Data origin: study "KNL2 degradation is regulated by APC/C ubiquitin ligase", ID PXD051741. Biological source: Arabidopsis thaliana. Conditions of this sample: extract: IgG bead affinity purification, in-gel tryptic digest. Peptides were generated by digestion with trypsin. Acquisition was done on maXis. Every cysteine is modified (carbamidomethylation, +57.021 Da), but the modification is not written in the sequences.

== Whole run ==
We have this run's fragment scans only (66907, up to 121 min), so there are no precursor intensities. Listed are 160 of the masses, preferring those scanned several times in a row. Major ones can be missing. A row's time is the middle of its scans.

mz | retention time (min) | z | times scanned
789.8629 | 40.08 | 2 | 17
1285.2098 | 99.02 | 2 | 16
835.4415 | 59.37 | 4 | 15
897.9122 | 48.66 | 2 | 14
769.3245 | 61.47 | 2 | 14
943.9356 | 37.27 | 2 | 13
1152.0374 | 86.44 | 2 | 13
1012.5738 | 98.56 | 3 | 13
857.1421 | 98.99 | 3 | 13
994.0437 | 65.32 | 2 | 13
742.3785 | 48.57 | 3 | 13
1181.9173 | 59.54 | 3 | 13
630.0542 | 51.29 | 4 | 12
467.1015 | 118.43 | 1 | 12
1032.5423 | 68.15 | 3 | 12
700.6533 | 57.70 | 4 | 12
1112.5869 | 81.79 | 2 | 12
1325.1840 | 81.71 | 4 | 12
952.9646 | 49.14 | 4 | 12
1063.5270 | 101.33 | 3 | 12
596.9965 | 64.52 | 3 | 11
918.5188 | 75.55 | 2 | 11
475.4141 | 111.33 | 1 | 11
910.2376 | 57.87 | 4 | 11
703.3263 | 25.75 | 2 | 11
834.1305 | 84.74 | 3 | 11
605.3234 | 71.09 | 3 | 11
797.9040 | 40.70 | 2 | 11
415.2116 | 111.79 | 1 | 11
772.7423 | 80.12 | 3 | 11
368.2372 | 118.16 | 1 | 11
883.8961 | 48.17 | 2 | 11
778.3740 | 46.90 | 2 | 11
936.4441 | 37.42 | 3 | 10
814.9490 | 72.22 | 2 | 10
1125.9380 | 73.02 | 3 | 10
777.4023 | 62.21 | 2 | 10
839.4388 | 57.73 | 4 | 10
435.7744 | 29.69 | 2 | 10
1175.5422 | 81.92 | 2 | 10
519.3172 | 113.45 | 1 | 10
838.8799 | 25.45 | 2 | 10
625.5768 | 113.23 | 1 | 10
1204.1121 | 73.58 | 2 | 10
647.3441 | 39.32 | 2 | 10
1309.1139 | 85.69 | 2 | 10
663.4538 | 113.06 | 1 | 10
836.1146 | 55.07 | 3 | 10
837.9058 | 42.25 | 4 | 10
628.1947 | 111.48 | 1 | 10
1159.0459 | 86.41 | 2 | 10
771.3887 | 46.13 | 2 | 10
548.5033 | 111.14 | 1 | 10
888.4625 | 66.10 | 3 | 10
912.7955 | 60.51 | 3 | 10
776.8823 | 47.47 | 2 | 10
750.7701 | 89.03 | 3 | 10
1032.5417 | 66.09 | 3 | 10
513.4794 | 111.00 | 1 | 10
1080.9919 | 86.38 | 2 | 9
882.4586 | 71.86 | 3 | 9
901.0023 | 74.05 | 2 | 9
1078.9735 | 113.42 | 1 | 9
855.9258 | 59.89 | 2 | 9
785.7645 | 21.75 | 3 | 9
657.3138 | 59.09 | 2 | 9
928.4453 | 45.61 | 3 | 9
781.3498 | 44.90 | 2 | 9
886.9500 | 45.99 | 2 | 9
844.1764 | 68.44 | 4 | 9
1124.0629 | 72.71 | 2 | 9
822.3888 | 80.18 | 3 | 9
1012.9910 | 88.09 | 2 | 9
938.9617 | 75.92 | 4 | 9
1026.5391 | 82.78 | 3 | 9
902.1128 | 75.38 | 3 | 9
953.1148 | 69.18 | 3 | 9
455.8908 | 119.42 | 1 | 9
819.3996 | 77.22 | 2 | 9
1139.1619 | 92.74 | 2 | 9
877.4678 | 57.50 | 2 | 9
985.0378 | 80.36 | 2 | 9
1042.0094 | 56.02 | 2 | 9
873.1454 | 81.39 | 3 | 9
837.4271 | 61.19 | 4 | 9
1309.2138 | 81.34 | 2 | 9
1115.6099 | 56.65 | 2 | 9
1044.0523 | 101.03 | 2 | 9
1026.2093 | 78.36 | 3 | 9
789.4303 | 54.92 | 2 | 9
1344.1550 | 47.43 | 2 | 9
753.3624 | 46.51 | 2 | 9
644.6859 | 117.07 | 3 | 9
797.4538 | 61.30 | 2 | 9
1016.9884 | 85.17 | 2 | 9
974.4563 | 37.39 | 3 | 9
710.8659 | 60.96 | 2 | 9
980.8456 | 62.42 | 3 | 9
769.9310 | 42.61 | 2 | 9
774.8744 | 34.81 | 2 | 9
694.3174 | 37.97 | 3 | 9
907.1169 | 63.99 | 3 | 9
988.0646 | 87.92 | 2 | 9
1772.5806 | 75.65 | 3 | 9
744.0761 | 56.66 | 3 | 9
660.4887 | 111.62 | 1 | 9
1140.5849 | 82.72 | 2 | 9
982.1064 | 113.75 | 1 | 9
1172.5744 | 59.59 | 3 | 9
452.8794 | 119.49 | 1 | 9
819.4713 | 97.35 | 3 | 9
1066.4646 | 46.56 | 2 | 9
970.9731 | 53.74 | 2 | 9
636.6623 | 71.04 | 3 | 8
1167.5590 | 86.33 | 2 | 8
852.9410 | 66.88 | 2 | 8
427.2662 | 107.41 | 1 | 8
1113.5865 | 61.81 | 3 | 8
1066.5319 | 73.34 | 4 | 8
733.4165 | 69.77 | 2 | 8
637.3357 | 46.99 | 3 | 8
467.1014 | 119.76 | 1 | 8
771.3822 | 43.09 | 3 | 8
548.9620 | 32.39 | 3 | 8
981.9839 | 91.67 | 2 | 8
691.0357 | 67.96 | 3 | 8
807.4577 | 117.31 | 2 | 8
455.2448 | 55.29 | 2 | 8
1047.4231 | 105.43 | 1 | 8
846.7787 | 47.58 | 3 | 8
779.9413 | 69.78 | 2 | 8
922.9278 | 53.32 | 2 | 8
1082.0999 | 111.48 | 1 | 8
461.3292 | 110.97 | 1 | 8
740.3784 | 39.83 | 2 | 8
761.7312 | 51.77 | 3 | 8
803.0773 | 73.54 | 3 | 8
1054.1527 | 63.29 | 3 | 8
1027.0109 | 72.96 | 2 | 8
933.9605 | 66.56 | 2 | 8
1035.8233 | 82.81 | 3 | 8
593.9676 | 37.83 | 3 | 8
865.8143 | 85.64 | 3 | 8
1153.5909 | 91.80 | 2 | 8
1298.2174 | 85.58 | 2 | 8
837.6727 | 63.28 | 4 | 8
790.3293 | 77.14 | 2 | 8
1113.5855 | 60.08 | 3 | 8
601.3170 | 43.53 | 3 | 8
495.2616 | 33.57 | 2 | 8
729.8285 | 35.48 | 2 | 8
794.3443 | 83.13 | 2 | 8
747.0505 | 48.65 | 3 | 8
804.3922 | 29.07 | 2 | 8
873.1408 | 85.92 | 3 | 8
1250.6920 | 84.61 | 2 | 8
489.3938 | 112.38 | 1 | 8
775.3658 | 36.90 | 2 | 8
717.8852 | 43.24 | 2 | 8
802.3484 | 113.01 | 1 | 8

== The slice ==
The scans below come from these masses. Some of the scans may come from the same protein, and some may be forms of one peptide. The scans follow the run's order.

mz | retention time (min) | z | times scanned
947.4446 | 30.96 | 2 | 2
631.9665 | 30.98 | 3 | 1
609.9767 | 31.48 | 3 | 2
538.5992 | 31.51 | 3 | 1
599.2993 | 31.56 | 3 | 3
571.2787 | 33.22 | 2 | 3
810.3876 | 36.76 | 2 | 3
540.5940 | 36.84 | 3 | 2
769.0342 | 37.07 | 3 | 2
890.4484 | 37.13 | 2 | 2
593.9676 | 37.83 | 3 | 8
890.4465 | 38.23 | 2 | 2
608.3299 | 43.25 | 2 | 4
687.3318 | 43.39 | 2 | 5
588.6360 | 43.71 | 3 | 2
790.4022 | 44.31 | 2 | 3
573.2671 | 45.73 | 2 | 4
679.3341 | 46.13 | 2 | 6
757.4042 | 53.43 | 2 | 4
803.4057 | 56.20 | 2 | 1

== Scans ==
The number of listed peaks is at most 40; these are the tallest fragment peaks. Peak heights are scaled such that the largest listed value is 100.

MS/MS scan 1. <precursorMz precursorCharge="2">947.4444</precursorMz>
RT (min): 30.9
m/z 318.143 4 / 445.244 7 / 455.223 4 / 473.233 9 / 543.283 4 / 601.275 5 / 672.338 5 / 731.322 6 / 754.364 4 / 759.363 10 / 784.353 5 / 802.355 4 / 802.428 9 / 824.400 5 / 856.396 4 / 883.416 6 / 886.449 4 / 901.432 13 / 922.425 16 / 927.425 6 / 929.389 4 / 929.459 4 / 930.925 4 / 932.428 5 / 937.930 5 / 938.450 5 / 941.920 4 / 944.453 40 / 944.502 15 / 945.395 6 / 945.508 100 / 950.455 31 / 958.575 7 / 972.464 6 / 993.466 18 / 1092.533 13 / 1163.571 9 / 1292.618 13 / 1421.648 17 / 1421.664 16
Ion assignments: 543.28 [y5]; 672.34 [y6 +E]; 759.36 [y7 +S]; 922.43 [y8 +Y]; 993.47 [y9 +A]; 1092.53 [y10 +V]; 1163.57 [y11 +A]; 1292.62 [y12 +E]; 1421.65 [y13 +E]; 473.23 [b5]; 731.32 [b7 +EE]; 802.36 [b8 +A]; 901.43 [b9 +V]; 972.46 [b10 +A]; 455.22 [b5-H2O]; 784.35 [b8-H2O]; 883.42 [b9-H2O]; 445.24 [a5]; 938.45 [precursor-H2O²⁺]
ID: TSANVEEAVAYSEHSATK
P(correct): 99%
Source protein: Elongator complex protein 3 (HAG3, Q93ZR1)

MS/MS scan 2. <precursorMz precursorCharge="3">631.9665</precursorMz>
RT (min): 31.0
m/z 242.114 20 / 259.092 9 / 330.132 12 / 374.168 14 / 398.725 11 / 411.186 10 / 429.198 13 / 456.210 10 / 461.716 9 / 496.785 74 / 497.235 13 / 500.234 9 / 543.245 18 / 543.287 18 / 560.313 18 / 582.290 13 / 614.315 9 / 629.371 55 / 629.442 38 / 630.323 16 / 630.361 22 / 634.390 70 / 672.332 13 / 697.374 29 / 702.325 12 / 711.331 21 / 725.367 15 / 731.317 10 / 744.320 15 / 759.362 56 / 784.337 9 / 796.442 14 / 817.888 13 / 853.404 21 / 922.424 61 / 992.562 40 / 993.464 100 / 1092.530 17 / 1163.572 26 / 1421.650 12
Same neutral mass as scan 1, in a different charge state and at about the same time. Shared peaks include scan 1's y5, y6, y7, y8, y9, y10, y11 and y13.
Ion assignments: 543.29 [y5]; 672.33 [y6 +E]; 759.36 [y7 +S]; 922.42 [y8 +Y]; 461.72 [y8²⁺]; 993.46 [y9 +A]; 497.24 [y9²⁺]; 1092.53 [y10 +V]; 1163.57 [y11 +A]; 582.29 [y11²⁺]; 1421.65 [y13 +EE]; 711.33 [y13²⁺]; 817.89 [y15²⁺ +NV]; 853.40 [y16²⁺ +A]; 374.17 [b4]; 731.32 [b7 +VEE]; 702.33 [y13-H2O²⁺]; 242.11 [b3-H2O]; 456.21 [b5-NH3]; 259.09 [EE internal]; 330.13 [EEA internal]; 429.20 [VEEA internal]
ID: TSANVEEAVAYSEHSATK
P(correct): 99%
Source protein: Elongator complex protein 3 (HAG3, Q93ZR1)

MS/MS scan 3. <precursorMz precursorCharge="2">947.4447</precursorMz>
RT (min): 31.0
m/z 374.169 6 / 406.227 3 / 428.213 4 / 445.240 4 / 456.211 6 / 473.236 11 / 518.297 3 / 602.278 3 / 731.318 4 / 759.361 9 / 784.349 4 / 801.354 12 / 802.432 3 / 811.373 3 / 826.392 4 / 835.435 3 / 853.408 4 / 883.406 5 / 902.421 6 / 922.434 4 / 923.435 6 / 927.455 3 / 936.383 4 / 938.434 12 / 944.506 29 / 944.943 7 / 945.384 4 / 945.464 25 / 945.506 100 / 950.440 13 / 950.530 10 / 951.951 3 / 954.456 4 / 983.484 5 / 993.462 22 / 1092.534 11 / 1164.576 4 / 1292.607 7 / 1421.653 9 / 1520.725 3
The same precursor as scan 1 and at about the same time. Shared peaks include scan 1's b5, b7, y7, y8, y9, y10, y12 and y13.
Ion assignments: 406.23 [y4]; 759.36 [y7 +SEH]; 922.43 [y8 +Y]; 993.46 [y9 +A]; 1092.53 [y10 +V]; 1292.61 [y12 +EA]; 1421.65 [y13 +E]; 1520.73 [y14 +V]; 853.41 [y16²⁺ +AN]; 374.17 [b4]; 473.24 [b5 +V]; 602.28 [b6 +E]; 731.32 [b7 +E]; 456.21 [b5-NH3]; 784.35 [b8-H2O]; 883.41 [b9-H2O]; 954.46 [b10-H2O]; 445.24 [a5]; 938.43 [precursor-H2O²⁺]
ID: TSANVEEAVAYSEHSATK
P(correct): 99%
Source protein: Elongator complex protein 3 (HAG3, Q93ZR1)

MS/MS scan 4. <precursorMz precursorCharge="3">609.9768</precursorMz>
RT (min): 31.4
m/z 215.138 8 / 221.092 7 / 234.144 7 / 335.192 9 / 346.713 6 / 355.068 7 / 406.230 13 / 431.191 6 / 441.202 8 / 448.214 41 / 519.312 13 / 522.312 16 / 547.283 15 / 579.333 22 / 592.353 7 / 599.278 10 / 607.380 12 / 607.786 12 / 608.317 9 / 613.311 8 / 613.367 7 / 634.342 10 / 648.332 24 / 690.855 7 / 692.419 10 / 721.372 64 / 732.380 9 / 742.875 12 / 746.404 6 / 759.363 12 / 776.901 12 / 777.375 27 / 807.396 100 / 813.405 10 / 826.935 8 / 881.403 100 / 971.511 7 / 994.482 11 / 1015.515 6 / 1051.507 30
Ion assignments: 522.31 [y4]; 579.33 [y5 +G]; 692.42 [y6 +L]; 346.71 [y6²⁺]; 1015.52 [y8 +YC]; 742.88 [y12²⁺]; 807.40 [y13²⁺ +E]; 215.14 [b2 +TI]; 813.41 [b7]
ID: TIETRPDYCLGPHLR
P(correct): 90%
Source protein: Elongator complex protein 3 (HAG3, Q93ZR1)

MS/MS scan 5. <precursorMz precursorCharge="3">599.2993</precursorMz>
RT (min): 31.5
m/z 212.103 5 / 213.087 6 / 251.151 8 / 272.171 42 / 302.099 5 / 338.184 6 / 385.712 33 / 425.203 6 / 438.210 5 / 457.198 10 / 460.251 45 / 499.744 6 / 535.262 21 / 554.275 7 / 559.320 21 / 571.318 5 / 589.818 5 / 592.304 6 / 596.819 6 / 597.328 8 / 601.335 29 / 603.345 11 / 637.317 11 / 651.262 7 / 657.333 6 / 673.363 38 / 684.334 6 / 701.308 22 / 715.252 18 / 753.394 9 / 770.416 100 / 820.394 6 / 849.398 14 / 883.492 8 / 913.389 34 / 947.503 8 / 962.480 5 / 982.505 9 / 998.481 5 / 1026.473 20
Ion assignments: 460.25 [y4]; 559.32 [y5 +V]; 673.36 [y6 +N]; 770.42 [y7 +P]; 385.71 [y7²⁺]; 883.49 [y8 +L]; 554.28 [b5]; 701.31 [b6 +M[Oxidation]]; 913.39 [b8 +PD]; 457.20 [b8²⁺]; 1026.47 [b9 +L]; 753.39 [y7-NH3]; 637.32 [b6-CH4SO]; 962.48 [b9-CH4SO]; 998.48 [a9]; 212.10 [PN internal]; 213.09 [PD internal]
ID: VVAHM[Oxidation]M[Oxidation]PDLPNVGVER
P(correct): 90%
Source protein: Elongator complex protein 3 (HAG3, Q93ZR1)

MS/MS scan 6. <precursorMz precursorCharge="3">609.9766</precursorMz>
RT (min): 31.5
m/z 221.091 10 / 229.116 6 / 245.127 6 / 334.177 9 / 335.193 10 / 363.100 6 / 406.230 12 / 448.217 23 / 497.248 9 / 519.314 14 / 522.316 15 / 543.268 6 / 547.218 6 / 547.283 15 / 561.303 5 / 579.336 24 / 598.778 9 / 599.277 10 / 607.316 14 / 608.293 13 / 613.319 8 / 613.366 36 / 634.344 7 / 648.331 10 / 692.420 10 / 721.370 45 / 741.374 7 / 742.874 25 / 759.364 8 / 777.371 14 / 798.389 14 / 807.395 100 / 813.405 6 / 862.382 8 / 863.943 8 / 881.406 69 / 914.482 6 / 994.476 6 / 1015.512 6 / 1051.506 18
Same precursor as scan 4 and at about the same time. Shared peaks include scan 4's b7, y4, y5, y6, y8, y12²⁺ and y13²⁺.
Ion assignments: 522.32 [y4]; 579.34 [y5 +G]; 692.42 [y6 +L]; 1015.51 [y8 +YC]; 742.87 [y12²⁺]; 807.40 [y13²⁺ +E]; 863.94 [y14²⁺ +I]; 813.41 [b7]; 798.39 [y13-H2O²⁺]
ID: TIETRPDYCLGPHLR
P(correct): 99%
Source protein: Elongator complex protein 3 (HAG3, Q93ZR1)

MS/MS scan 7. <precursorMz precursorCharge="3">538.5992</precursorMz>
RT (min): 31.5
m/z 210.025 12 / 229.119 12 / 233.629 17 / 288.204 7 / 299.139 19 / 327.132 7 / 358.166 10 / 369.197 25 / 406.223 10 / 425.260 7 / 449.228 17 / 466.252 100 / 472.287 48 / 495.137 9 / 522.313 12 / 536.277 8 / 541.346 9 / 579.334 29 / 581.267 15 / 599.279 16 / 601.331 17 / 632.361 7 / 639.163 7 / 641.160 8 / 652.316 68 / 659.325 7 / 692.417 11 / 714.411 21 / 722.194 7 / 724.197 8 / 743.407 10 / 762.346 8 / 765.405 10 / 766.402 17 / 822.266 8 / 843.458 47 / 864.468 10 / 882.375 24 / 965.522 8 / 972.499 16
Relative to scan 6, this peptide measures about 214.13 Da lighter. Recurring here: scan 6's y4, y5 and y6. Shifted by that mass: scan 6's b7 to 599.28 (b5 here).
Ion assignments: 288.20 [y2 +LR]; 425.26 [y3 +H]; 522.31 [y4 +P]; 579.33 [y5 +G]; 692.42 [y6 +L]; 599.28 [b5]; 762.35 [b6 +Y]; 581.27 [b5-H2O]
ID: ETRPDYCLGPHLR
P(correct): 90%
Source protein: Elongator complex protein 3 (HAG3, Q93ZR1)

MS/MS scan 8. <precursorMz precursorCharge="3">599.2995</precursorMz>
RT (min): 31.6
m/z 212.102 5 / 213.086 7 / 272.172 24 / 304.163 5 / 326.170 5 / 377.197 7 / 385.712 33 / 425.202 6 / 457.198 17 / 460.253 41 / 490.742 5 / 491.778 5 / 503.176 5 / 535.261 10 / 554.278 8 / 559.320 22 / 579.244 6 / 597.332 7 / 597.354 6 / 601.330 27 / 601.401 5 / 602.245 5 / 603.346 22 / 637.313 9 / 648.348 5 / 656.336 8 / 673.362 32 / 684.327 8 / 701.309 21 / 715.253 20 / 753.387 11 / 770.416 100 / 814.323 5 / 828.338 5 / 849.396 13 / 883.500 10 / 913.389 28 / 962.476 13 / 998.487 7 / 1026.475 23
The same precursor as scan 5 and at about the same time. The peaks in common include that scan's b8²⁺, b9, y4, y5, y6, y7, y7²⁺ and y8.
Ion assignments: 304.16 [y2 +ER]; 460.25 [y4 +GV]; 559.32 [y5 +V]; 673.36 [y6 +N]; 770.42 [y7 +P]; 385.71 [y7²⁺]; 883.50 [y8 +L]; 554.28 [b5]; 701.31 [b6 +M[Oxidation]]; 913.39 [b8 +PD]; 457.20 [b8²⁺]; 1026.48 [b9 +L]; 656.34 [y6-NH3]; 753.39 [y7-NH3]; 377.20 [y7-NH3²⁺]; 637.31 [b6-CH4SO]; 849.40 [b8-CH4SO]; 962.48 [b9-CH4SO]; 212.10 [PN internal]; 213.09 [PD internal]; 326.17 [PDL internal]; 503.18 [AHM[Oxidation]M[Oxidation] internal]
ID: VVAHM[Oxidation]M[Oxidation]PDLPNVGVER
P(correct): 99%
Source protein: Elongator complex protein 3 (HAG3, Q93ZR1)

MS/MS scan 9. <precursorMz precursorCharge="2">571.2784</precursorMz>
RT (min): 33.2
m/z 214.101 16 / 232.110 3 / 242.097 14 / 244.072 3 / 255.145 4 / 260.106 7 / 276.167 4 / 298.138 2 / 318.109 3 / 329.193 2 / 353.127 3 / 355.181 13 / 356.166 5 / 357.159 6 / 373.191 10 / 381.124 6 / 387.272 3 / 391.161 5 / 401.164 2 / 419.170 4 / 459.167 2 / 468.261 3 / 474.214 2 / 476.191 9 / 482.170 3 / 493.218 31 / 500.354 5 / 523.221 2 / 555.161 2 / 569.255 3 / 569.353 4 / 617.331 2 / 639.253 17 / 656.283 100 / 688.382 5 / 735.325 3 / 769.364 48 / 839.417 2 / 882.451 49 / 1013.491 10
Ion assignments: 276.17 [y2 +TR]; 493.22 [y4 +GC]; 656.28 [y5 +Y]; 769.36 [y6 +I]; 882.45 [y7 +L]; 1013.49 [y8 +M]; 260.11 [b2 +QM]; 373.19 [b3 +L]; 419.17 [y3-NH3]; 476.19 [y4-NH3]; 639.25 [y5-NH3]; 242.10 [b2-H2O]; 355.18 [b3-H2O]; 356.17 [b3-NH3]; 468.26 [b4-H2O]; 232.11 [a2]; 381.12 [YGC internal]; 482.17 [YGCT internal]
ID: QMLIYGCTR
P(correct): 99%
Source protein: Elongator complex protein 3 (HAG3, Q93ZR1)

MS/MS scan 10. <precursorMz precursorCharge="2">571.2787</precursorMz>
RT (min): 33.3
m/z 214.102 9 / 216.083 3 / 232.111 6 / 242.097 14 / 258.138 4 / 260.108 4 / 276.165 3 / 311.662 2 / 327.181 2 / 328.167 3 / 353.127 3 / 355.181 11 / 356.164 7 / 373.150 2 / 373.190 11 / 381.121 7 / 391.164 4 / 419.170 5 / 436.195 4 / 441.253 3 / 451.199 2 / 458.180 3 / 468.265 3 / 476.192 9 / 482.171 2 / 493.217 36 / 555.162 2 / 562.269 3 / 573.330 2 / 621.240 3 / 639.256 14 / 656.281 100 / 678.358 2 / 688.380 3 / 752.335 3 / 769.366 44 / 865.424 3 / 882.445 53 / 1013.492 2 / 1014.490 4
The same precursor as scan 9 and at about the same time. Shared peaks include that scan's b2, b3, y2, y4, y5, y6, y7 and y8.
Ion assignments: 276.17 [y2 +TR]; 436.20 [y3 +C]; 493.22 [y4 +G]; 656.28 [y5 +Y]; 769.37 [y6 +I]; 882.45 [y7 +L]; 1013.49 [y8 +M]; 260.11 [b2 +QM]; 373.19 [b3 +L]; 419.17 [y3-NH3]; 476.19 [y4-NH3]; 639.26 [y5-NH3]; 752.34 [y6-NH3]; 865.42 [y7-NH3]; 242.10 [b2-H2O]; 355.18 [b3-H2O]; 356.16 [b3-NH3]; 468.27 [b4-H2O]; 232.11 [a2]; 562.27 [precursor-H2O²⁺]; 381.12 [YGC internal]; 482.17 [YGCT internal]
ID: QMLIYGCTR
P(correct): 99%
Source protein: Elongator complex protein 3 (HAG3, Q93ZR1)

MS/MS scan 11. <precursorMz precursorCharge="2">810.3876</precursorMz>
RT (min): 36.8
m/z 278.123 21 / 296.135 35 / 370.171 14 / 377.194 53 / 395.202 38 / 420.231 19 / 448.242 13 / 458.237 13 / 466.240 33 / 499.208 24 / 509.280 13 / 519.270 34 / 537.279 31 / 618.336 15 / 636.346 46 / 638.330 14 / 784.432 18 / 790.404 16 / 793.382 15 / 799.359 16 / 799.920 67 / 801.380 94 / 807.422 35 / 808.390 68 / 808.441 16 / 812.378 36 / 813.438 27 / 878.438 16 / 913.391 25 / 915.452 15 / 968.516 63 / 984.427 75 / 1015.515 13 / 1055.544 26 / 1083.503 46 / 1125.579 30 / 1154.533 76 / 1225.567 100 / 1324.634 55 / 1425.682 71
Ion assignments: 638.33 [y5]; 913.39 [y7 +DC]; 984.43 [y8 +A]; 1083.50 [y9 +V]; 1154.53 [y10 +A]; 1225.57 [y11 +A]; 1324.63 [y12 +V]; 1425.68 [y13 +T]; 296.14 [b3 +GHT]; 395.20 [b4 +V]; 466.24 [b5 +A]; 537.28 [b6 +A]; 636.35 [b7 +V]; 278.12 [b3-H2O]; 377.19 [b4-H2O]; 519.27 [b6-H2O]; 618.34 [b7-H2O]; 509.28 [a6]; 801.38 [precursor-H2O²⁺]
ID: GHTVAAVADCFCLAK
P(correct): 99%
Source protein: Elongator complex protein 3 (HAG3, Q93ZR1)

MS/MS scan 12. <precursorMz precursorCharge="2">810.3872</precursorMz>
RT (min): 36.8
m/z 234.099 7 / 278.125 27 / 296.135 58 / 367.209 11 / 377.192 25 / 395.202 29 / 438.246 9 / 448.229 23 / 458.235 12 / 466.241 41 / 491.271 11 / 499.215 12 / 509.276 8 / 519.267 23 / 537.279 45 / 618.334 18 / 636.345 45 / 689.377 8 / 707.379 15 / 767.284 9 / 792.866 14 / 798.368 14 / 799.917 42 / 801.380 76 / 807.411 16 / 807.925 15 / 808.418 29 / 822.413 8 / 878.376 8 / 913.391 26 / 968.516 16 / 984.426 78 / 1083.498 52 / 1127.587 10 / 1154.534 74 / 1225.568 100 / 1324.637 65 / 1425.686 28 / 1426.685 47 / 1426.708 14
The same precursor as scan 11 and at about the same time. Recurring here: scan 11's b7, y7, y8, y9, y10, y11, y12 and y13.
Ion assignments: 798.37 [y6]; 913.39 [y7 +D]; 984.43 [y8 +A]; 1083.50 [y9 +V]; 1154.53 [y10 +A]; 1225.57 [y11 +A]; 1324.64 [y12 +V]; 1425.69 [y13 +T]; 296.14 [b3 +GHT]; 395.20 [b4 +V]; 466.24 [b5 +A]; 537.28 [b6 +A]; 636.35 [b7 +V]; 707.38 [b8 +A]; 822.41 [b9 +D]; 278.13 [b3-H2O]; 377.19 [b4-H2O]; 448.23 [b5-H2O]; 519.27 [b6-H2O]; 618.33 [b7-H2O]; 689.38 [b8-H2O]; 367.21 [a4]; 438.25 [a5]; 801.38 [precursor-H2O²⁺]; 1426.69 [y13 M+1]
ID: GHTVAAVADCFCLAK
P(correct): 99%
Source protein: Elongator complex protein 3 (HAG3, Q93ZR1)

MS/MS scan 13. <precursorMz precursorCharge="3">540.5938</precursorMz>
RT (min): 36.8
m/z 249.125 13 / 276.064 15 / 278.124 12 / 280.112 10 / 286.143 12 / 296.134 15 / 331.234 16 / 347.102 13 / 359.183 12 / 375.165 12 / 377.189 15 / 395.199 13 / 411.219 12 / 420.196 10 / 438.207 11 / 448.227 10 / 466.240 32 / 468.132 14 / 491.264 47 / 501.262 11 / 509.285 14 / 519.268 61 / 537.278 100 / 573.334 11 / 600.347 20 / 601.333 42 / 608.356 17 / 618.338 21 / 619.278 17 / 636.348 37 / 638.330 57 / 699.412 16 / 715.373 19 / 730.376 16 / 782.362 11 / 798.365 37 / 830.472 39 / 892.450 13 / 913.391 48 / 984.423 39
Same neutral mass as scan 12, at another charge and at about the same time. The peaks in common include that scan's b3, b4, b5, b6, b7, y6, y7 and y8.
Ion assignments: 331.23 [y3 +LAK]; 491.26 [y4 +C]; 638.33 [y5 +F]; 798.37 [y6 +C]; 913.39 [y7 +D]; 984.42 [y8 +A]; 296.13 [b3 +GHT]; 395.20 [b4 +V]; 466.24 [b5 +A]; 537.28 [b6 +A]; 636.35 [b7 +V]; 278.12 [b3-H2O]; 377.19 [b4-H2O]; 448.23 [b5-H2O]; 519.27 [b6-H2O]; 618.34 [b7-H2O]; 509.29 [a6]; 608.36 [a7]; 276.06 [DC internal]; 347.10 [ADC internal]
ID: GHTVAAVADCFCLAK
P(correct): 99%
Source protein: Elongator complex protein 3 (HAG3, Q93ZR1)

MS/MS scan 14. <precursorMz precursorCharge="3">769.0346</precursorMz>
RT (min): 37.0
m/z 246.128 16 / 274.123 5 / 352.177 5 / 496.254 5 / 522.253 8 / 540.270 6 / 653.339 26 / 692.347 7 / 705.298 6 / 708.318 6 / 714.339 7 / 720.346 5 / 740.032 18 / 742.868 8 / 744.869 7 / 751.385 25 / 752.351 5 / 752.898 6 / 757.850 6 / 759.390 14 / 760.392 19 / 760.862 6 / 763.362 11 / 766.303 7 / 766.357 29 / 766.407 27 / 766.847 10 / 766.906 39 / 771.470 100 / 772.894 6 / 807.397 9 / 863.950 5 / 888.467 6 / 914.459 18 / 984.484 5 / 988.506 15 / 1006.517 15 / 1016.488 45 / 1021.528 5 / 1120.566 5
Compared with scan 6, the neutral mass is about 477.17 Da heavier. The peaks in common include that scan's y12²⁺, y13²⁺ and y14²⁺.
Ion assignments: 692.35 [y11²⁺]; 742.87 [y12²⁺ +T]; 807.40 [y13²⁺ +E]; 863.95 [y14²⁺ +I]; 914.46 [y15²⁺ +T]; 1016.49 [y17²⁺ +GM[Oxidation]]; 274.12 [b2 +CI]; 984.48 [y17-CH4SO²⁺]; 246.13 [a2]; 763.36 [precursor-NH3³⁺]
ID: CIGM[Oxidation]TIETRPDYCLGPHLR
P(correct): 90%
Source protein: Elongator complex protein 3 (HAG3, Q93ZR1)

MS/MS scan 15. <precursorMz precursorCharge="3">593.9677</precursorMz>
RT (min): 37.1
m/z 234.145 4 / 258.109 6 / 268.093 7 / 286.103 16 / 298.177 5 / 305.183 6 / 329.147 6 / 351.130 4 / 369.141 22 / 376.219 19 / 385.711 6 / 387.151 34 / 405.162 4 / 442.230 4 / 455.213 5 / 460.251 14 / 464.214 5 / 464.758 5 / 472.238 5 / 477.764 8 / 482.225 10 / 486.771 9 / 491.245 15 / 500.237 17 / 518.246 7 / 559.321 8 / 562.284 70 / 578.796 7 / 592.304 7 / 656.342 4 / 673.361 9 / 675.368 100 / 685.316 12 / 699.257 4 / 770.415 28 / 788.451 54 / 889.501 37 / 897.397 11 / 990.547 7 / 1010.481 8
Ion assignments: 460.25 [y4]; 559.32 [y5 +V]; 673.36 [y6 +N]; 770.42 [y7 +P]; 385.71 [y7²⁺]; 685.32 [b6]; 897.40 [b8 +PD]; 1010.48 [b9 +L]; 656.34 [y6-NH3]
ID: VVAHMM[Oxidation]PDLPNVGVER
P(correct): 45%
Close rivals: VVAHM[Oxidation]MPDLPNVGVER - 40%
Source protein: Elongator complex protein 3 (HAG3, Q93ZR1)

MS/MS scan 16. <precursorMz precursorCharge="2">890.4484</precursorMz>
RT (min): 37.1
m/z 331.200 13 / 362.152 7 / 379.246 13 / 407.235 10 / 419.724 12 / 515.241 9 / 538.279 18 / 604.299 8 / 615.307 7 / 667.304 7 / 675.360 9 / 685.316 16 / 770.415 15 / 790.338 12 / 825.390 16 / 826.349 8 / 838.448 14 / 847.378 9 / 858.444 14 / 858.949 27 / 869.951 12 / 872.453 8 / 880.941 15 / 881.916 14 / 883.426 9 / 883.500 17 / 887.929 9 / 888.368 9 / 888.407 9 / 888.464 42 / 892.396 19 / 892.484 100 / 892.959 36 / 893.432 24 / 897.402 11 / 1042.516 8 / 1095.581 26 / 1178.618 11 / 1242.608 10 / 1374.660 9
Relative to scan 5, this peptide measures about 15.99 Da lighter. Shared peaks include scan 5's y7 and y8. Moved by the same mass: that scan's b5 to 538.28, b6 to 685.32, b8 to 897.40.
Ion assignments: 770.42 [y7]; 883.50 [y8 +L]; 1095.58 [y10 +PD]; 1242.61 [y11 +M[Oxidation]]; 407.24 [b4]; 538.28 [b5 +M]; 685.32 [b6 +M[Oxidation]]; 897.40 [b8 +PD]; 1178.62 [y11-CH4SO]; 667.30 [b6-H2O]; 379.25 [a4]; 858.44 [precursor-CH4SO²⁺]; 858.95 [precursor-CH4SO²⁺ M+1]
ID: VVAHMM[Oxidation]PDLPNVGVER
P(correct): 90%
Source protein: Elongator complex protein 3 (HAG3, Q93ZR1)

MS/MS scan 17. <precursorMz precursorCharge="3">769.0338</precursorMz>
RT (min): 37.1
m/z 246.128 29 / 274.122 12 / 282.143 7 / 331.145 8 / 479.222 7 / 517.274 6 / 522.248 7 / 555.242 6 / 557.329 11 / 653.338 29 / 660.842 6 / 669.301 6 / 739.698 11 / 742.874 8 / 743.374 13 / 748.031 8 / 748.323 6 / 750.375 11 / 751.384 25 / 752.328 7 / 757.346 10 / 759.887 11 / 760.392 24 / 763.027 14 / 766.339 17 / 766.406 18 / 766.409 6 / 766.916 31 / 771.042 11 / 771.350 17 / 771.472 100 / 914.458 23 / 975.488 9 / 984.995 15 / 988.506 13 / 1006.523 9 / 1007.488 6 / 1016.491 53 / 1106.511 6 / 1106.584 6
Same precursor as scan 14 and at about the same time. Recurring here: that scan's b2, y12²⁺, y15²⁺ and y17²⁺.
Ion assignments: 742.87 [y12²⁺]; 914.46 [y15²⁺ +TIE]; 1016.49 [y17²⁺ +GM[Oxidation]]; 274.12 [b2 +CI]; 331.15 [b3 +G]; 1007.49 [y17-H2O²⁺]; 246.13 [a2]; 763.03 [precursor-H2O³⁺]; 743.37 [y12²⁺ M+1]
ID: CIGM[Oxidation]TIETRPDYCLGPHLR
P(correct): 60%
Close rivals: another sequence or form - 40%
Source protein: Elongator complex protein 3 (HAG3, Q93ZR1), if the peptide is right

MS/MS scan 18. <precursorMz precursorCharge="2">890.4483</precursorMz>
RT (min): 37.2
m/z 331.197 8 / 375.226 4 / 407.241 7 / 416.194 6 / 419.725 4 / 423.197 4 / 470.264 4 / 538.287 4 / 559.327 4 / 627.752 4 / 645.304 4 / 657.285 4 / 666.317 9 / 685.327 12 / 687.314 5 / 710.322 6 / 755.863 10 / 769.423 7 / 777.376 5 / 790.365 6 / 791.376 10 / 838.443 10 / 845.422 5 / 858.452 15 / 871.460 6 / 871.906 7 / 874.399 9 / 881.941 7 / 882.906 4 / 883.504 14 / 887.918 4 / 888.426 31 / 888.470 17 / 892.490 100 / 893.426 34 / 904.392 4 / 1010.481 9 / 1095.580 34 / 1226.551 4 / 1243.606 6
Same precursor as scan 16 and at about the same time. Shared peaks include scan 16's b4, b5, b6, y8 and y10.
Ion assignments: 559.33 [y5]; 883.50 [y8 +LPN]; 1095.58 [y10 +PD]; 755.86 [y13²⁺ +HMM[Oxidation]]; 791.38 [y14²⁺ +A]; 407.24 [b4]; 538.29 [b5 +M]; 685.33 [b6 +M[Oxidation]]; 1010.48 [b9 +PDL]; 858.45 [precursor-CH4SO²⁺]; 881.94 [precursor-NH3²⁺]
ID: VVAHMM[Oxidation]PDLPNVGVER
P(correct): 90%
Close rivals: VVAHM[Oxidation]MPDLPNVGVER - 5%
Source protein: Elongator complex protein 3 (HAG3, Q93ZR1)

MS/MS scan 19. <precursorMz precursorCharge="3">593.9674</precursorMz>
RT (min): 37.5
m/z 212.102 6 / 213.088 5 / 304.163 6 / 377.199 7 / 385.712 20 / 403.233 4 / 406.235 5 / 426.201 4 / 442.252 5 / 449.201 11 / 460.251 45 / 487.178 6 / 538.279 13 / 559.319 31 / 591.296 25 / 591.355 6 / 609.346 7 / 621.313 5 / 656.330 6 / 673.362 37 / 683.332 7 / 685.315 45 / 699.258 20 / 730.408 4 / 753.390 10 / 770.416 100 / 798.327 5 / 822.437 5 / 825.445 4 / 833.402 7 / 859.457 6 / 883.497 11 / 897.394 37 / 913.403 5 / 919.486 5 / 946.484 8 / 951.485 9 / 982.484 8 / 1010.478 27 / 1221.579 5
The same neutral mass as scan 18, at another charge and at about the same time. Shared peaks include that scan's b5, b6, b9, y5 and y8.
Ion assignments: 304.16 [y2 +ER]; 403.23 [y3 +V]; 460.25 [y4 +G]; 559.32 [y5 +V]; 673.36 [y6 +N]; 770.42 [y7 +P]; 385.71 [y7²⁺]; 883.50 [y8 +L]; 442.25 [y8²⁺]; 538.28 [b5]; 685.32 [b6 +M[Oxidation]]; 897.39 [b8 +PD]; 449.20 [b8²⁺]; 1010.48 [b9 +L]; 1221.58 [b11 +PN]; 656.33 [y6-NH3]; 753.39 [y7-NH3]; 377.20 [y7-NH3²⁺]; 621.31 [b6-CH4SO]; 946.48 [b9-CH4SO]; 982.48 [a9]; 212.10 [PN internal]; 213.09 [PD internal]; 487.18 [AHMM[Oxidation] internal]
ID: VVAHMM[Oxidation]PDLPNVGVER
P(correct): 95%
Source protein: Elongator complex protein 3 (HAG3, Q93ZR1)

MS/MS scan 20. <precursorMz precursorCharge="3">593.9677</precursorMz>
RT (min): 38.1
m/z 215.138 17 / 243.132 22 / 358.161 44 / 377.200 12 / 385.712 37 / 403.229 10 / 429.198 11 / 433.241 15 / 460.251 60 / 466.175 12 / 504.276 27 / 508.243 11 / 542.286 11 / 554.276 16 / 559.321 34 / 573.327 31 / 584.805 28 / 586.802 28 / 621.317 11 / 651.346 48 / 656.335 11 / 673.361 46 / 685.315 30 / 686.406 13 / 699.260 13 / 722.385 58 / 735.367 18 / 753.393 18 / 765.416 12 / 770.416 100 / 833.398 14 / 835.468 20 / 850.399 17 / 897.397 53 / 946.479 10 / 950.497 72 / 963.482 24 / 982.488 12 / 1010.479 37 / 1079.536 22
Same neutral mass as scan 18, in a different charge state. A modification may sit on another residue here, which would move the fragments between the two sites. Shared peaks include scan 18's b6, b9 and y5.
Ion assignments: 403.23 [y3 +VER]; 460.25 [y4 +G]; 559.32 [y5 +V]; 673.36 [y6 +N]; 770.42 [y7 +P]; 385.71 [y7²⁺]; 554.28 [b5]; 685.32 [b6 +M]; 897.40 [b8 +PD]; 1010.48 [b9 +L]; 656.34 [y6-NH3]; 753.39 [y7-NH3]; 377.20 [y7-NH3²⁺]; 621.32 [b6-CH4SO]; 833.40 [b8-CH4SO]; 946.48 [b9-CH4SO]; 982.49 [a9]
ID: VVAHM[Oxidation]MPDLPNVGVER
P(correct): 95%
Close rivals: VVAHMM[Oxidation]PDLPNVGVER - 5%
Source protein: Elongator complex protein 3 (HAG3, Q93ZR1)

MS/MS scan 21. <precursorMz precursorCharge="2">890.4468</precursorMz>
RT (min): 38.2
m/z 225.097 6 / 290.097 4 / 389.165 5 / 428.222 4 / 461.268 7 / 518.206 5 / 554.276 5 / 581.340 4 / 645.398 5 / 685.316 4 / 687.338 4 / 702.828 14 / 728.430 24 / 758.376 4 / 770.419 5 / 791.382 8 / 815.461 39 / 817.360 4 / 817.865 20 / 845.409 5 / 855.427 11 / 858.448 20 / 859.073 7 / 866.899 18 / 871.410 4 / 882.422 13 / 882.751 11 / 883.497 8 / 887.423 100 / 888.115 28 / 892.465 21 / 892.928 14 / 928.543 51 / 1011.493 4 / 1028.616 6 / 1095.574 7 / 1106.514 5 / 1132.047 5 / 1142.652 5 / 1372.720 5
The same neutral mass as scan 19, at another charge. A modification may sit on another residue here, which would move the fragments between the two sites. Recurring here: scan 19's b6, y7 and y8.
Ion assignments: 770.42 [y7]; 883.50 [y8 +L]; 1095.57 [y10 +PD]; 687.34 [y12²⁺ +M[Oxidation]M]; 791.38 [y14²⁺ +AH]; 554.28 [b5]; 685.32 [b6 +M]; 858.45 [precursor-CH4SO²⁺]
ID: VVAHM[Oxidation]MPDLPNVGVER
P(correct): 85%
Close rivals: another sequence or form - 15%
Source protein: Elongator complex protein 3 (HAG3, Q93ZR1)

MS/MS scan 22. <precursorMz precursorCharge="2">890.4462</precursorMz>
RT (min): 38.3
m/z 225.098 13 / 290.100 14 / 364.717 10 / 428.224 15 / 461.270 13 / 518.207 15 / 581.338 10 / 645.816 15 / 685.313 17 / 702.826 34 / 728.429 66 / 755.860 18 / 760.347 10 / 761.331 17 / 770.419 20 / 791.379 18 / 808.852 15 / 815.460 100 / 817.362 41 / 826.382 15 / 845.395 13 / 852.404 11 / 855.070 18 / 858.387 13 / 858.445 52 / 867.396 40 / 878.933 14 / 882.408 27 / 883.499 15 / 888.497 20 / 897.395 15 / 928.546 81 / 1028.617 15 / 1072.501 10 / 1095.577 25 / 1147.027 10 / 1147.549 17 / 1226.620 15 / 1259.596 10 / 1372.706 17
The same precursor as scan 21 and at about the same time. The peaks in common include that scan's b6, y7, y8, y10 and y14²⁺.
Ion assignments: 770.42 [y7]; 883.50 [y8 +L]; 1095.58 [y10 +PD]; 1226.62 [y11 +M]; 755.86 [y13²⁺ +HM[Oxidation]]; 791.38 [y14²⁺ +A]; 685.31 [b6]; 897.40 [b8 +PD]; 858.45 [precursor-CH4SO²⁺]
ID: VVAHM[Oxidation]MPDLPNVGVER
P(correct): 90%
Source protein: Elongator complex protein 3 (HAG3, Q93ZR1)

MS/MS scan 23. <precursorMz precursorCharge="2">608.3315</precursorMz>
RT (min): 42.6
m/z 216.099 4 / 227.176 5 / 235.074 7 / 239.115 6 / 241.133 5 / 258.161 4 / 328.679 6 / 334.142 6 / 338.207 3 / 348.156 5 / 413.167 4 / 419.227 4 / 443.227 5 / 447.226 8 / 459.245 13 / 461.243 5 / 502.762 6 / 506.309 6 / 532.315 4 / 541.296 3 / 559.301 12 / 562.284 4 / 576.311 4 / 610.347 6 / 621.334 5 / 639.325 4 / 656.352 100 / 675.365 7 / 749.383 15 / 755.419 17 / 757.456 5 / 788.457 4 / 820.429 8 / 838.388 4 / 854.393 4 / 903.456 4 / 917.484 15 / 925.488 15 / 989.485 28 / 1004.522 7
Ion assignments: 559.30 [y4]; 656.35 [y5 +P]; 328.68 [y5²⁺]; 755.42 [y6 +V]; 989.49 [y8 +SM[Oxidation]]; 227.18 [b2 +IL]; 461.24 [b4 +SM[Oxidation]]; 639.33 [y5-NH3]; 925.49 [y8-CH4SO]; 235.07 [SM[Oxidation] internal]; 334.14 [SM[Oxidation]V internal]; 348.16 [LSM[Oxidation] internal]; 447.23 [LSM[Oxidation]V internal]
ID: ILSM[Oxidation]VPPWTR
P(correct): 90%
Source protein: Elongator complex protein 3 (HAG3, Q93ZR1)
Looks chimeric with: VLSPAQDALFR, 2+, precursor 608.84. Ions: 506.31 [y4]; 621.33 [y5]; 820.43 [y7]; 917.48 [y8]; 1004.52 [y9]

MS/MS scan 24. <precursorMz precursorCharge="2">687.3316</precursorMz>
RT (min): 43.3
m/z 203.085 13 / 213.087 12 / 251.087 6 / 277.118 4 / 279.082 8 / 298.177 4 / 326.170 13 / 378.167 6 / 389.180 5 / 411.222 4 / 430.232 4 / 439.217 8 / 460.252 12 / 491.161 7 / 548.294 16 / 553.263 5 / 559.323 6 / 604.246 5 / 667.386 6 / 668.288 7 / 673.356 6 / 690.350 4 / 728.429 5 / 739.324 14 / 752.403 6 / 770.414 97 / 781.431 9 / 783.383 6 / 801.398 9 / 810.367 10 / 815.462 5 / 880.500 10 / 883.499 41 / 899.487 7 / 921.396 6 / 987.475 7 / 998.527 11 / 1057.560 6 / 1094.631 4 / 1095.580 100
Compared with scan 22, this peptide measures about 406.23 Da lighter. Shared peaks include scan 22's y7, y8 and y10. Shifted by that mass: that scan's b6 to 279.08 (b2 here), b8 to 491.16 (b4 here).
Ion assignments: 460.25 [y4]; 559.32 [y5 +V]; 673.36 [y6 +N]; 770.41 [y7 +P]; 883.50 [y8 +L]; 998.53 [y9 +D]; 1095.58 [y10 +P]; 548.29 [y10²⁺]; 279.08 [b2 +M[Oxidation]M]; 491.16 [b4 +PD]; 604.25 [b5 +L]; 752.40 [y7-H2O]; 251.09 [a2]; 213.09 [PD internal]; 326.17 [PDL internal]
ID: M[Oxidation]MPDLPNVGVER
P(correct): 50%
Close rivals: MM[Oxidation]PDLPNVGVER - 45%
Source protein: Elongator complex protein 3 (HAG3, Q93ZR1)

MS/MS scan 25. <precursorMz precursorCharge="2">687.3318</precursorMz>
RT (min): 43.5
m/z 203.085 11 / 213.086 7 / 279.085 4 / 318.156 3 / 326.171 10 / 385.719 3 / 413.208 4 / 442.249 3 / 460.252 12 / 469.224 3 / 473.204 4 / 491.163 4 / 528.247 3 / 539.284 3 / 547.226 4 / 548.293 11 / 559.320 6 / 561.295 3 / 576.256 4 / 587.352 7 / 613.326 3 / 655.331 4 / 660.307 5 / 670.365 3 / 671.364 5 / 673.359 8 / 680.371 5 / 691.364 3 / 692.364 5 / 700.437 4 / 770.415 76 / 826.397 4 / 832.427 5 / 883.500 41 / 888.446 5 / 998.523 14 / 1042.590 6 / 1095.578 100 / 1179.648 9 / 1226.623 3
Compared with scan 22, this peptide measures about 406.23 Da lighter. Recurring here: that scan's y7, y8, y10 and y11. Shifted by that mass: that scan's b6 to 279.09 (b2 here), b8 to 491.16 (b4 here).
Ion assignments: 460.25 [y4]; 559.32 [y5 +V]; 673.36 [y6 +N]; 770.42 [y7 +P]; 883.50 [y8 +L]; 442.25 [y8²⁺]; 998.52 [y9 +D]; 1095.58 [y10 +P]; 548.29 [y10²⁺]; 1226.62 [y11 +M]; 279.09 [b2 +M[Oxidation]M]; 491.16 [b4 +PD]; 539.28 [y10-H2O²⁺]; 655.33 [precursor-CH4SO²⁺]; 213.09 [PD internal]; 326.17 [PDL internal]
ID: M[Oxidation]MPDLPNVGVER
P(correct): 75%
Close rivals: MM[Oxidation]PDLPNVGVER - 20%
Source protein: Elongator complex protein 3 (HAG3, Q93ZR1)

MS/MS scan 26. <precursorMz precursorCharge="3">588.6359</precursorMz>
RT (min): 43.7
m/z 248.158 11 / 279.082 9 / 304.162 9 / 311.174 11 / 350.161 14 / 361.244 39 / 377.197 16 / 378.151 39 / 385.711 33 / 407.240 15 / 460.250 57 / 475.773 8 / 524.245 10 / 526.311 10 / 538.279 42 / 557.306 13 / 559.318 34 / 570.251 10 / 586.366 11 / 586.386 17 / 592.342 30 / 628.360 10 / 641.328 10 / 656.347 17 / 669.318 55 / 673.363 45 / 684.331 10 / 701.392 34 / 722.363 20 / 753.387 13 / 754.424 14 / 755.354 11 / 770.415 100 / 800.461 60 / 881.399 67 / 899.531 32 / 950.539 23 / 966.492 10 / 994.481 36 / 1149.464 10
Against scan 22, this peptide measures about 15.99 Da lighter. Recurring here: that scan's y7. Shifted by that mass: scan 22's b6 to 669.32, b8 to 881.40.
Ion assignments: 304.16 [y2 +ER]; 460.25 [y4 +GV]; 559.32 [y5 +V]; 673.36 [y6 +N]; 770.42 [y7 +P]; 385.71 [y7²⁺]; 407.24 [b4]; 538.28 [b5 +M]; 669.32 [b6 +M]; 881.40 [b8 +PD]; 994.48 [b9 +L]; 753.39 [y7-NH3]; 377.20 [y7-NH3²⁺]; 722.36 [b14-NH3²⁺]; 641.33 [a6]; 966.49 [a9]
ID: VVAHMMPDLPNVGVER
P(correct): 99%
Source protein: Elongator complex protein 3 (HAG3, Q93ZR1)
Looks chimeric with: M[Oxidation]MVVLGELGGR, 2+, precursor 589.31. Ions: 279.08 [b2]; 378.15 [b3]; 701.39 [y7]; 800.46 [y8]; 899.53 [y9]

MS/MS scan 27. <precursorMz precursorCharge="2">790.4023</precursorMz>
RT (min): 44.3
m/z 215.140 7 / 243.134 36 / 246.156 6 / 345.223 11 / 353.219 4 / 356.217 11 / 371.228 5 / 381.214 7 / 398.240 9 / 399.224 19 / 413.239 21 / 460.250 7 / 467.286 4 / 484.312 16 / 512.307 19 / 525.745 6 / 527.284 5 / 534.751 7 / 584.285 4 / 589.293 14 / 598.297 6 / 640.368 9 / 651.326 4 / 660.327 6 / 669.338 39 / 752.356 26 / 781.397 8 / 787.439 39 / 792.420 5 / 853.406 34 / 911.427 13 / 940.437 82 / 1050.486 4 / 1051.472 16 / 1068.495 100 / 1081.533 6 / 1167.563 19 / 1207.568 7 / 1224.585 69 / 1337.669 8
Ion assignments: 246.16 [y2 +AR]; 345.22 [y3 +V]; 460.25 [y4 +D]; 589.29 [y5 +E]; 752.36 [y6 +Y]; 853.41 [y7 +T]; 940.44 [y8 +S]; 1068.50 [y9 +Q]; 534.75 [y9²⁺]; 1167.56 [y10 +V]; 584.29 [y10²⁺]; 1224.59 [y11 +G]; 1337.67 [y12 +I]; 669.34 [y12²⁺]; 243.13 [b2 +LE]; 356.22 [b3 +I]; 413.24 [b4 +G]; 512.31 [b5 +V]; 640.37 [b6 +Q]; 1050.49 [y9-H2O]; 1051.47 [y9-NH3]; 525.75 [y9-H2O²⁺]; 1207.57 [y11-NH3]; 660.33 [y12-H2O²⁺]; 215.14 [a2]; 484.31 [a5]; 781.40 [precursor-H2O²⁺]; 398.24 [IGVQ internal]; 399.22 [EIGV internal]
ID: LEIGVQSTYEDVAR
P(correct): 99%
Source protein: Elongator complex protein 3 (HAG3, Q93ZR1)

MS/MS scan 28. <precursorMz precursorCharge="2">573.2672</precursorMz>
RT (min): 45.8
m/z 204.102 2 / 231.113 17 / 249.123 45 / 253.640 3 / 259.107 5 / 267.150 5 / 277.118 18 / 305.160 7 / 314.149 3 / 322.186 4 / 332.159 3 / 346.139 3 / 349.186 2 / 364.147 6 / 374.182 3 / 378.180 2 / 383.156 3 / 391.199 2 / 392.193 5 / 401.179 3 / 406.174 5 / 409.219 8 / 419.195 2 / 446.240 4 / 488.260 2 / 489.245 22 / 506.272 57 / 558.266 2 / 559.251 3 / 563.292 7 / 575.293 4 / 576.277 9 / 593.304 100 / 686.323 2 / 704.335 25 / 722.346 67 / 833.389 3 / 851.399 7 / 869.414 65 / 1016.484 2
Ion assignments: 322.19 [y2 +FR]; 409.22 [y3 +S]; 506.27 [y4 +P]; 253.64 [y4²⁺]; 593.30 [y5 +S]; 722.35 [y6 +E]; 869.41 [y7 +F]; 1016.48 [y8 +F]; 277.12 [b2 +EF]; 305.16 [y2-NH3]; 392.19 [y3-NH3]; 488.26 [y4-H2O]; 489.25 [y4-NH3]; 575.29 [y5-H2O]; 576.28 [y5-NH3]; 704.34 [y6-H2O]; 851.40 [y7-H2O]; 259.11 [b2-H2O]; 406.17 [b3-H2O]; 249.12 [a2]; 314.15 [PSF-H2O internal]; 332.16 [PSF internal]; 346.14 [FES-H2O internal]; 364.15 [FES internal]; 419.20 [SPSF internal]
ID: EFFESPSFR
P(correct): 99%
Source protein: Elongator complex protein 3 (HAG3, Q93ZR1)

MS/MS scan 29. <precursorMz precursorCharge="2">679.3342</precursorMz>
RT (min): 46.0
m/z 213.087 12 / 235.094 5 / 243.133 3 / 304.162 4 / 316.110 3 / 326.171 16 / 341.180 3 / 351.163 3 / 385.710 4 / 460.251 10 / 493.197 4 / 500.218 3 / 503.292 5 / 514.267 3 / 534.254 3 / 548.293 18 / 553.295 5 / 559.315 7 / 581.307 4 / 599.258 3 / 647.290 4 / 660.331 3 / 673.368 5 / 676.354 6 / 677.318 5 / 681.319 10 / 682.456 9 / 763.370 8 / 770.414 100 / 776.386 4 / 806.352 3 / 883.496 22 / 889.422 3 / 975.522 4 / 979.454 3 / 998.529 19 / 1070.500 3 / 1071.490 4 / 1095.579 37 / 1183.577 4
Against scan 26, this peptide measures about 406.23 Da lighter. The peaks in common include scan 26's y2, y4, y5, y6, y7 and y7²⁺.
Ion assignments: 304.16 [y2 +ER]; 460.25 [y4 +GV]; 559.32 [y5 +V]; 673.37 [y6 +N]; 770.41 [y7 +P]; 385.71 [y7²⁺]; 883.50 [y8 +L]; 998.53 [y9 +D]; 1095.58 [y10 +P]; 548.29 [y10²⁺]; 235.09 [a2]; 213.09 [PD internal]; 326.17 [PDL internal]
ID: MMPDLPNVGVER
P(correct): 99%
Source protein: Elongator complex protein 3 (HAG3, Q93ZR1)

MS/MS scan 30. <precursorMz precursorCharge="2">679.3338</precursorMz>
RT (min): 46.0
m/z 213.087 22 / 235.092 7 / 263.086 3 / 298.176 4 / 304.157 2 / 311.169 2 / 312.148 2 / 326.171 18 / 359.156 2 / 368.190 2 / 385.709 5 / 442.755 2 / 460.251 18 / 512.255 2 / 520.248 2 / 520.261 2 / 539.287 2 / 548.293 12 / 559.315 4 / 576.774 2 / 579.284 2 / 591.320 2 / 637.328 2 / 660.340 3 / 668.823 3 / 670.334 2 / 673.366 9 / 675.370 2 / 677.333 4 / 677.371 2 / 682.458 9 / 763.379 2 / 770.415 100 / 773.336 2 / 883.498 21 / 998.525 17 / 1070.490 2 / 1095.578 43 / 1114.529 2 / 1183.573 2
Same precursor as scan 29 and at about the same time. Recurring here: that scan's y5, y6, y7, y7²⁺, y8, y9, y10 and y10²⁺.
Ion assignments: 460.25 [y4]; 559.32 [y5 +V]; 673.37 [y6 +N]; 770.42 [y7 +P]; 385.71 [y7²⁺]; 883.50 [y8 +L]; 998.53 [y9 +D]; 1095.58 [y10 +P]; 548.29 [y10²⁺]; 263.09 [b2 +MM]; 539.29 [y10-H2O²⁺]; 235.09 [a2]; 670.33 [precursor-H2O²⁺]; 213.09 [PD internal]; 311.17 [PNV internal]; 326.17 [PDL internal]; 368.19 [PNVG internal]
ID: MMPDLPNVGVER
P(correct): 99%
Source protein: Elongator complex protein 3 (HAG3, Q93ZR1)

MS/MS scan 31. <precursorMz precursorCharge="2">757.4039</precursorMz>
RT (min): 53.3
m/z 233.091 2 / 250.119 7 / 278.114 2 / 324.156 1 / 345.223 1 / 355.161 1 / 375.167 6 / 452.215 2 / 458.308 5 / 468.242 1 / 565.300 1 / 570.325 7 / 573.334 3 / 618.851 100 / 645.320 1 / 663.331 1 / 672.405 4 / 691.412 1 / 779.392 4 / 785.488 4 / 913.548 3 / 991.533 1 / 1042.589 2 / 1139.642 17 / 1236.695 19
Ion assignments: 345.22 [y3 +VAR]; 458.31 [y4 +I]; 573.33 [y5 +D]; 672.41 [y6 +V]; 785.49 [y7 +L]; 913.55 [y8 +Q]; 1042.59 [y9 +E]; 1139.64 [y10 +P]; 570.33 [y10²⁺]; 1236.70 [y11 +P]; 618.85 [y11²⁺]; 278.11 [b2 +NY]; 375.17 [b3 +P]; 250.12 [a2]; 324.16 [PPE internal]; 355.16 [PEQ internal]; 452.22 [PPEQ internal]; 468.24 [PEQL internal]; 565.30 [PPEQL internal]
ID: NYPPEQLVDIVAR
P(correct): 99%
Source protein: Elongator complex protein 3 (HAG3, Q93ZR1)

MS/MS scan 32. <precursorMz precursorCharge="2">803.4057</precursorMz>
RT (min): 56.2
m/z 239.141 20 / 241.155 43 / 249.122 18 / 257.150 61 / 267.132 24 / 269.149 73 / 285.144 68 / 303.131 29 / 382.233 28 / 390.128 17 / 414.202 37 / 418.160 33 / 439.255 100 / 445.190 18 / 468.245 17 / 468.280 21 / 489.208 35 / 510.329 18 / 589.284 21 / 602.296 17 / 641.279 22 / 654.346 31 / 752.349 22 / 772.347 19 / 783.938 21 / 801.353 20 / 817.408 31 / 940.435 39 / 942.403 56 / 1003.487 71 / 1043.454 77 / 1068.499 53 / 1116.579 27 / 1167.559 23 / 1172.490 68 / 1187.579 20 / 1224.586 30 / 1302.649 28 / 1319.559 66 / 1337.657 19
Relative to scan 27, this peptide measures about 26.01 Da heavier. The peaks in common include that scan's y5, y6, y8, y9, y10, y11 and y12. Shifted by that mass: that scan's b2 to 269.15, b3 to 382.23, b4 to 439.26.
Ion assignments: 589.28 [y5]; 752.35 [y6 +Y]; 940.44 [y8 +ST]; 1068.50 [y9 +Q]; 1167.56 [y10 +V]; 1224.59 [y11 +G]; 1337.66 [y12 +I]; 269.15 [b2 +[Delta:H(2)C(2)]-LE]; 382.23 [b3 +I]; 439.26 [b4 +G]; 241.16 [a2]
ID: [Delta:H(2)C(2)]-LEIGVQSTYEDVAR
P(correct): 85%
Close rivals: another sequence or form - 15%
Source protein: Elongator complex protein 3 (HAG3, Q93ZR1)

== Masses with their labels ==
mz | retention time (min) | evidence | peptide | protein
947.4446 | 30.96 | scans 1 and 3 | TSANVEEAVAYSEHSATK | HAG3
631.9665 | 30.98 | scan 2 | TSANVEEAVAYSEHSATK | HAG3
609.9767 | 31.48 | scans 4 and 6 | TIETRPDYCLGPHLR | HAG3
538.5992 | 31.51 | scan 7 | ETRPDYCLGPHLR | HAG3
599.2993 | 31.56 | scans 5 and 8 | VVAHM[Oxidation]M[Oxidation]PDLPNVGVER | HAG3
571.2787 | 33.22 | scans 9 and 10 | QMLIYGCTR | HAG3
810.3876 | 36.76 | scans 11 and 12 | GHTVAAVADCFCLAK | HAG3
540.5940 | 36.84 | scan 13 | GHTVAAVADCFCLAK | HAG3
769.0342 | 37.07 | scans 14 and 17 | CIGM[Oxidation]TIETRPDYCLGPHLR | HAG3
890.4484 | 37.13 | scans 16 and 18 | VVAHMM[Oxidation]PDLPNVGVER (site uncertain) | HAG3
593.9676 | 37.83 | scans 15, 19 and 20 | VVAHMM[Oxidation]PDLPNVGVER | HAG3
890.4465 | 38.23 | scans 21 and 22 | VVAHM[Oxidation]MPDLPNVGVER | HAG3
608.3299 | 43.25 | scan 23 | ILSM[Oxidation]VPPWTR | HAG3
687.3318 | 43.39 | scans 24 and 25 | M[Oxidation]MPDLPNVGVER (site uncertain) | HAG3
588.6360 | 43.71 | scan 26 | VVAHMMPDLPNVGVER | HAG3
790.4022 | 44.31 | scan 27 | LEIGVQSTYEDVAR | HAG3
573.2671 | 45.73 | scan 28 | EFFESPSFR | HAG3
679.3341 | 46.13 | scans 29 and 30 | MMPDLPNVGVER | HAG3
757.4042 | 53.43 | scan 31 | NYPPEQLVDIVAR | HAG3
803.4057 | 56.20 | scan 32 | [Delta:H(2)C(2)]-LEIGVQSTYEDVAR | HAG3

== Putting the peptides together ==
- Scans 1, 2, 3, 4, 5, 6, 7, 8, 9, 10, 11, 12, 13, 14, 15, 16, 18, 19, 20, 21, 22, 23, 24, 25, 26, 27, 28, 29, 30, 31 and 32: 12 peptides of Elongator complex protein 3 (HAG3, Q93ZR1). These scans cover residues 215-274, 279-293, 299-314, 321-329 and 357-379 of its 565 residues. Scan 17 may belong here too.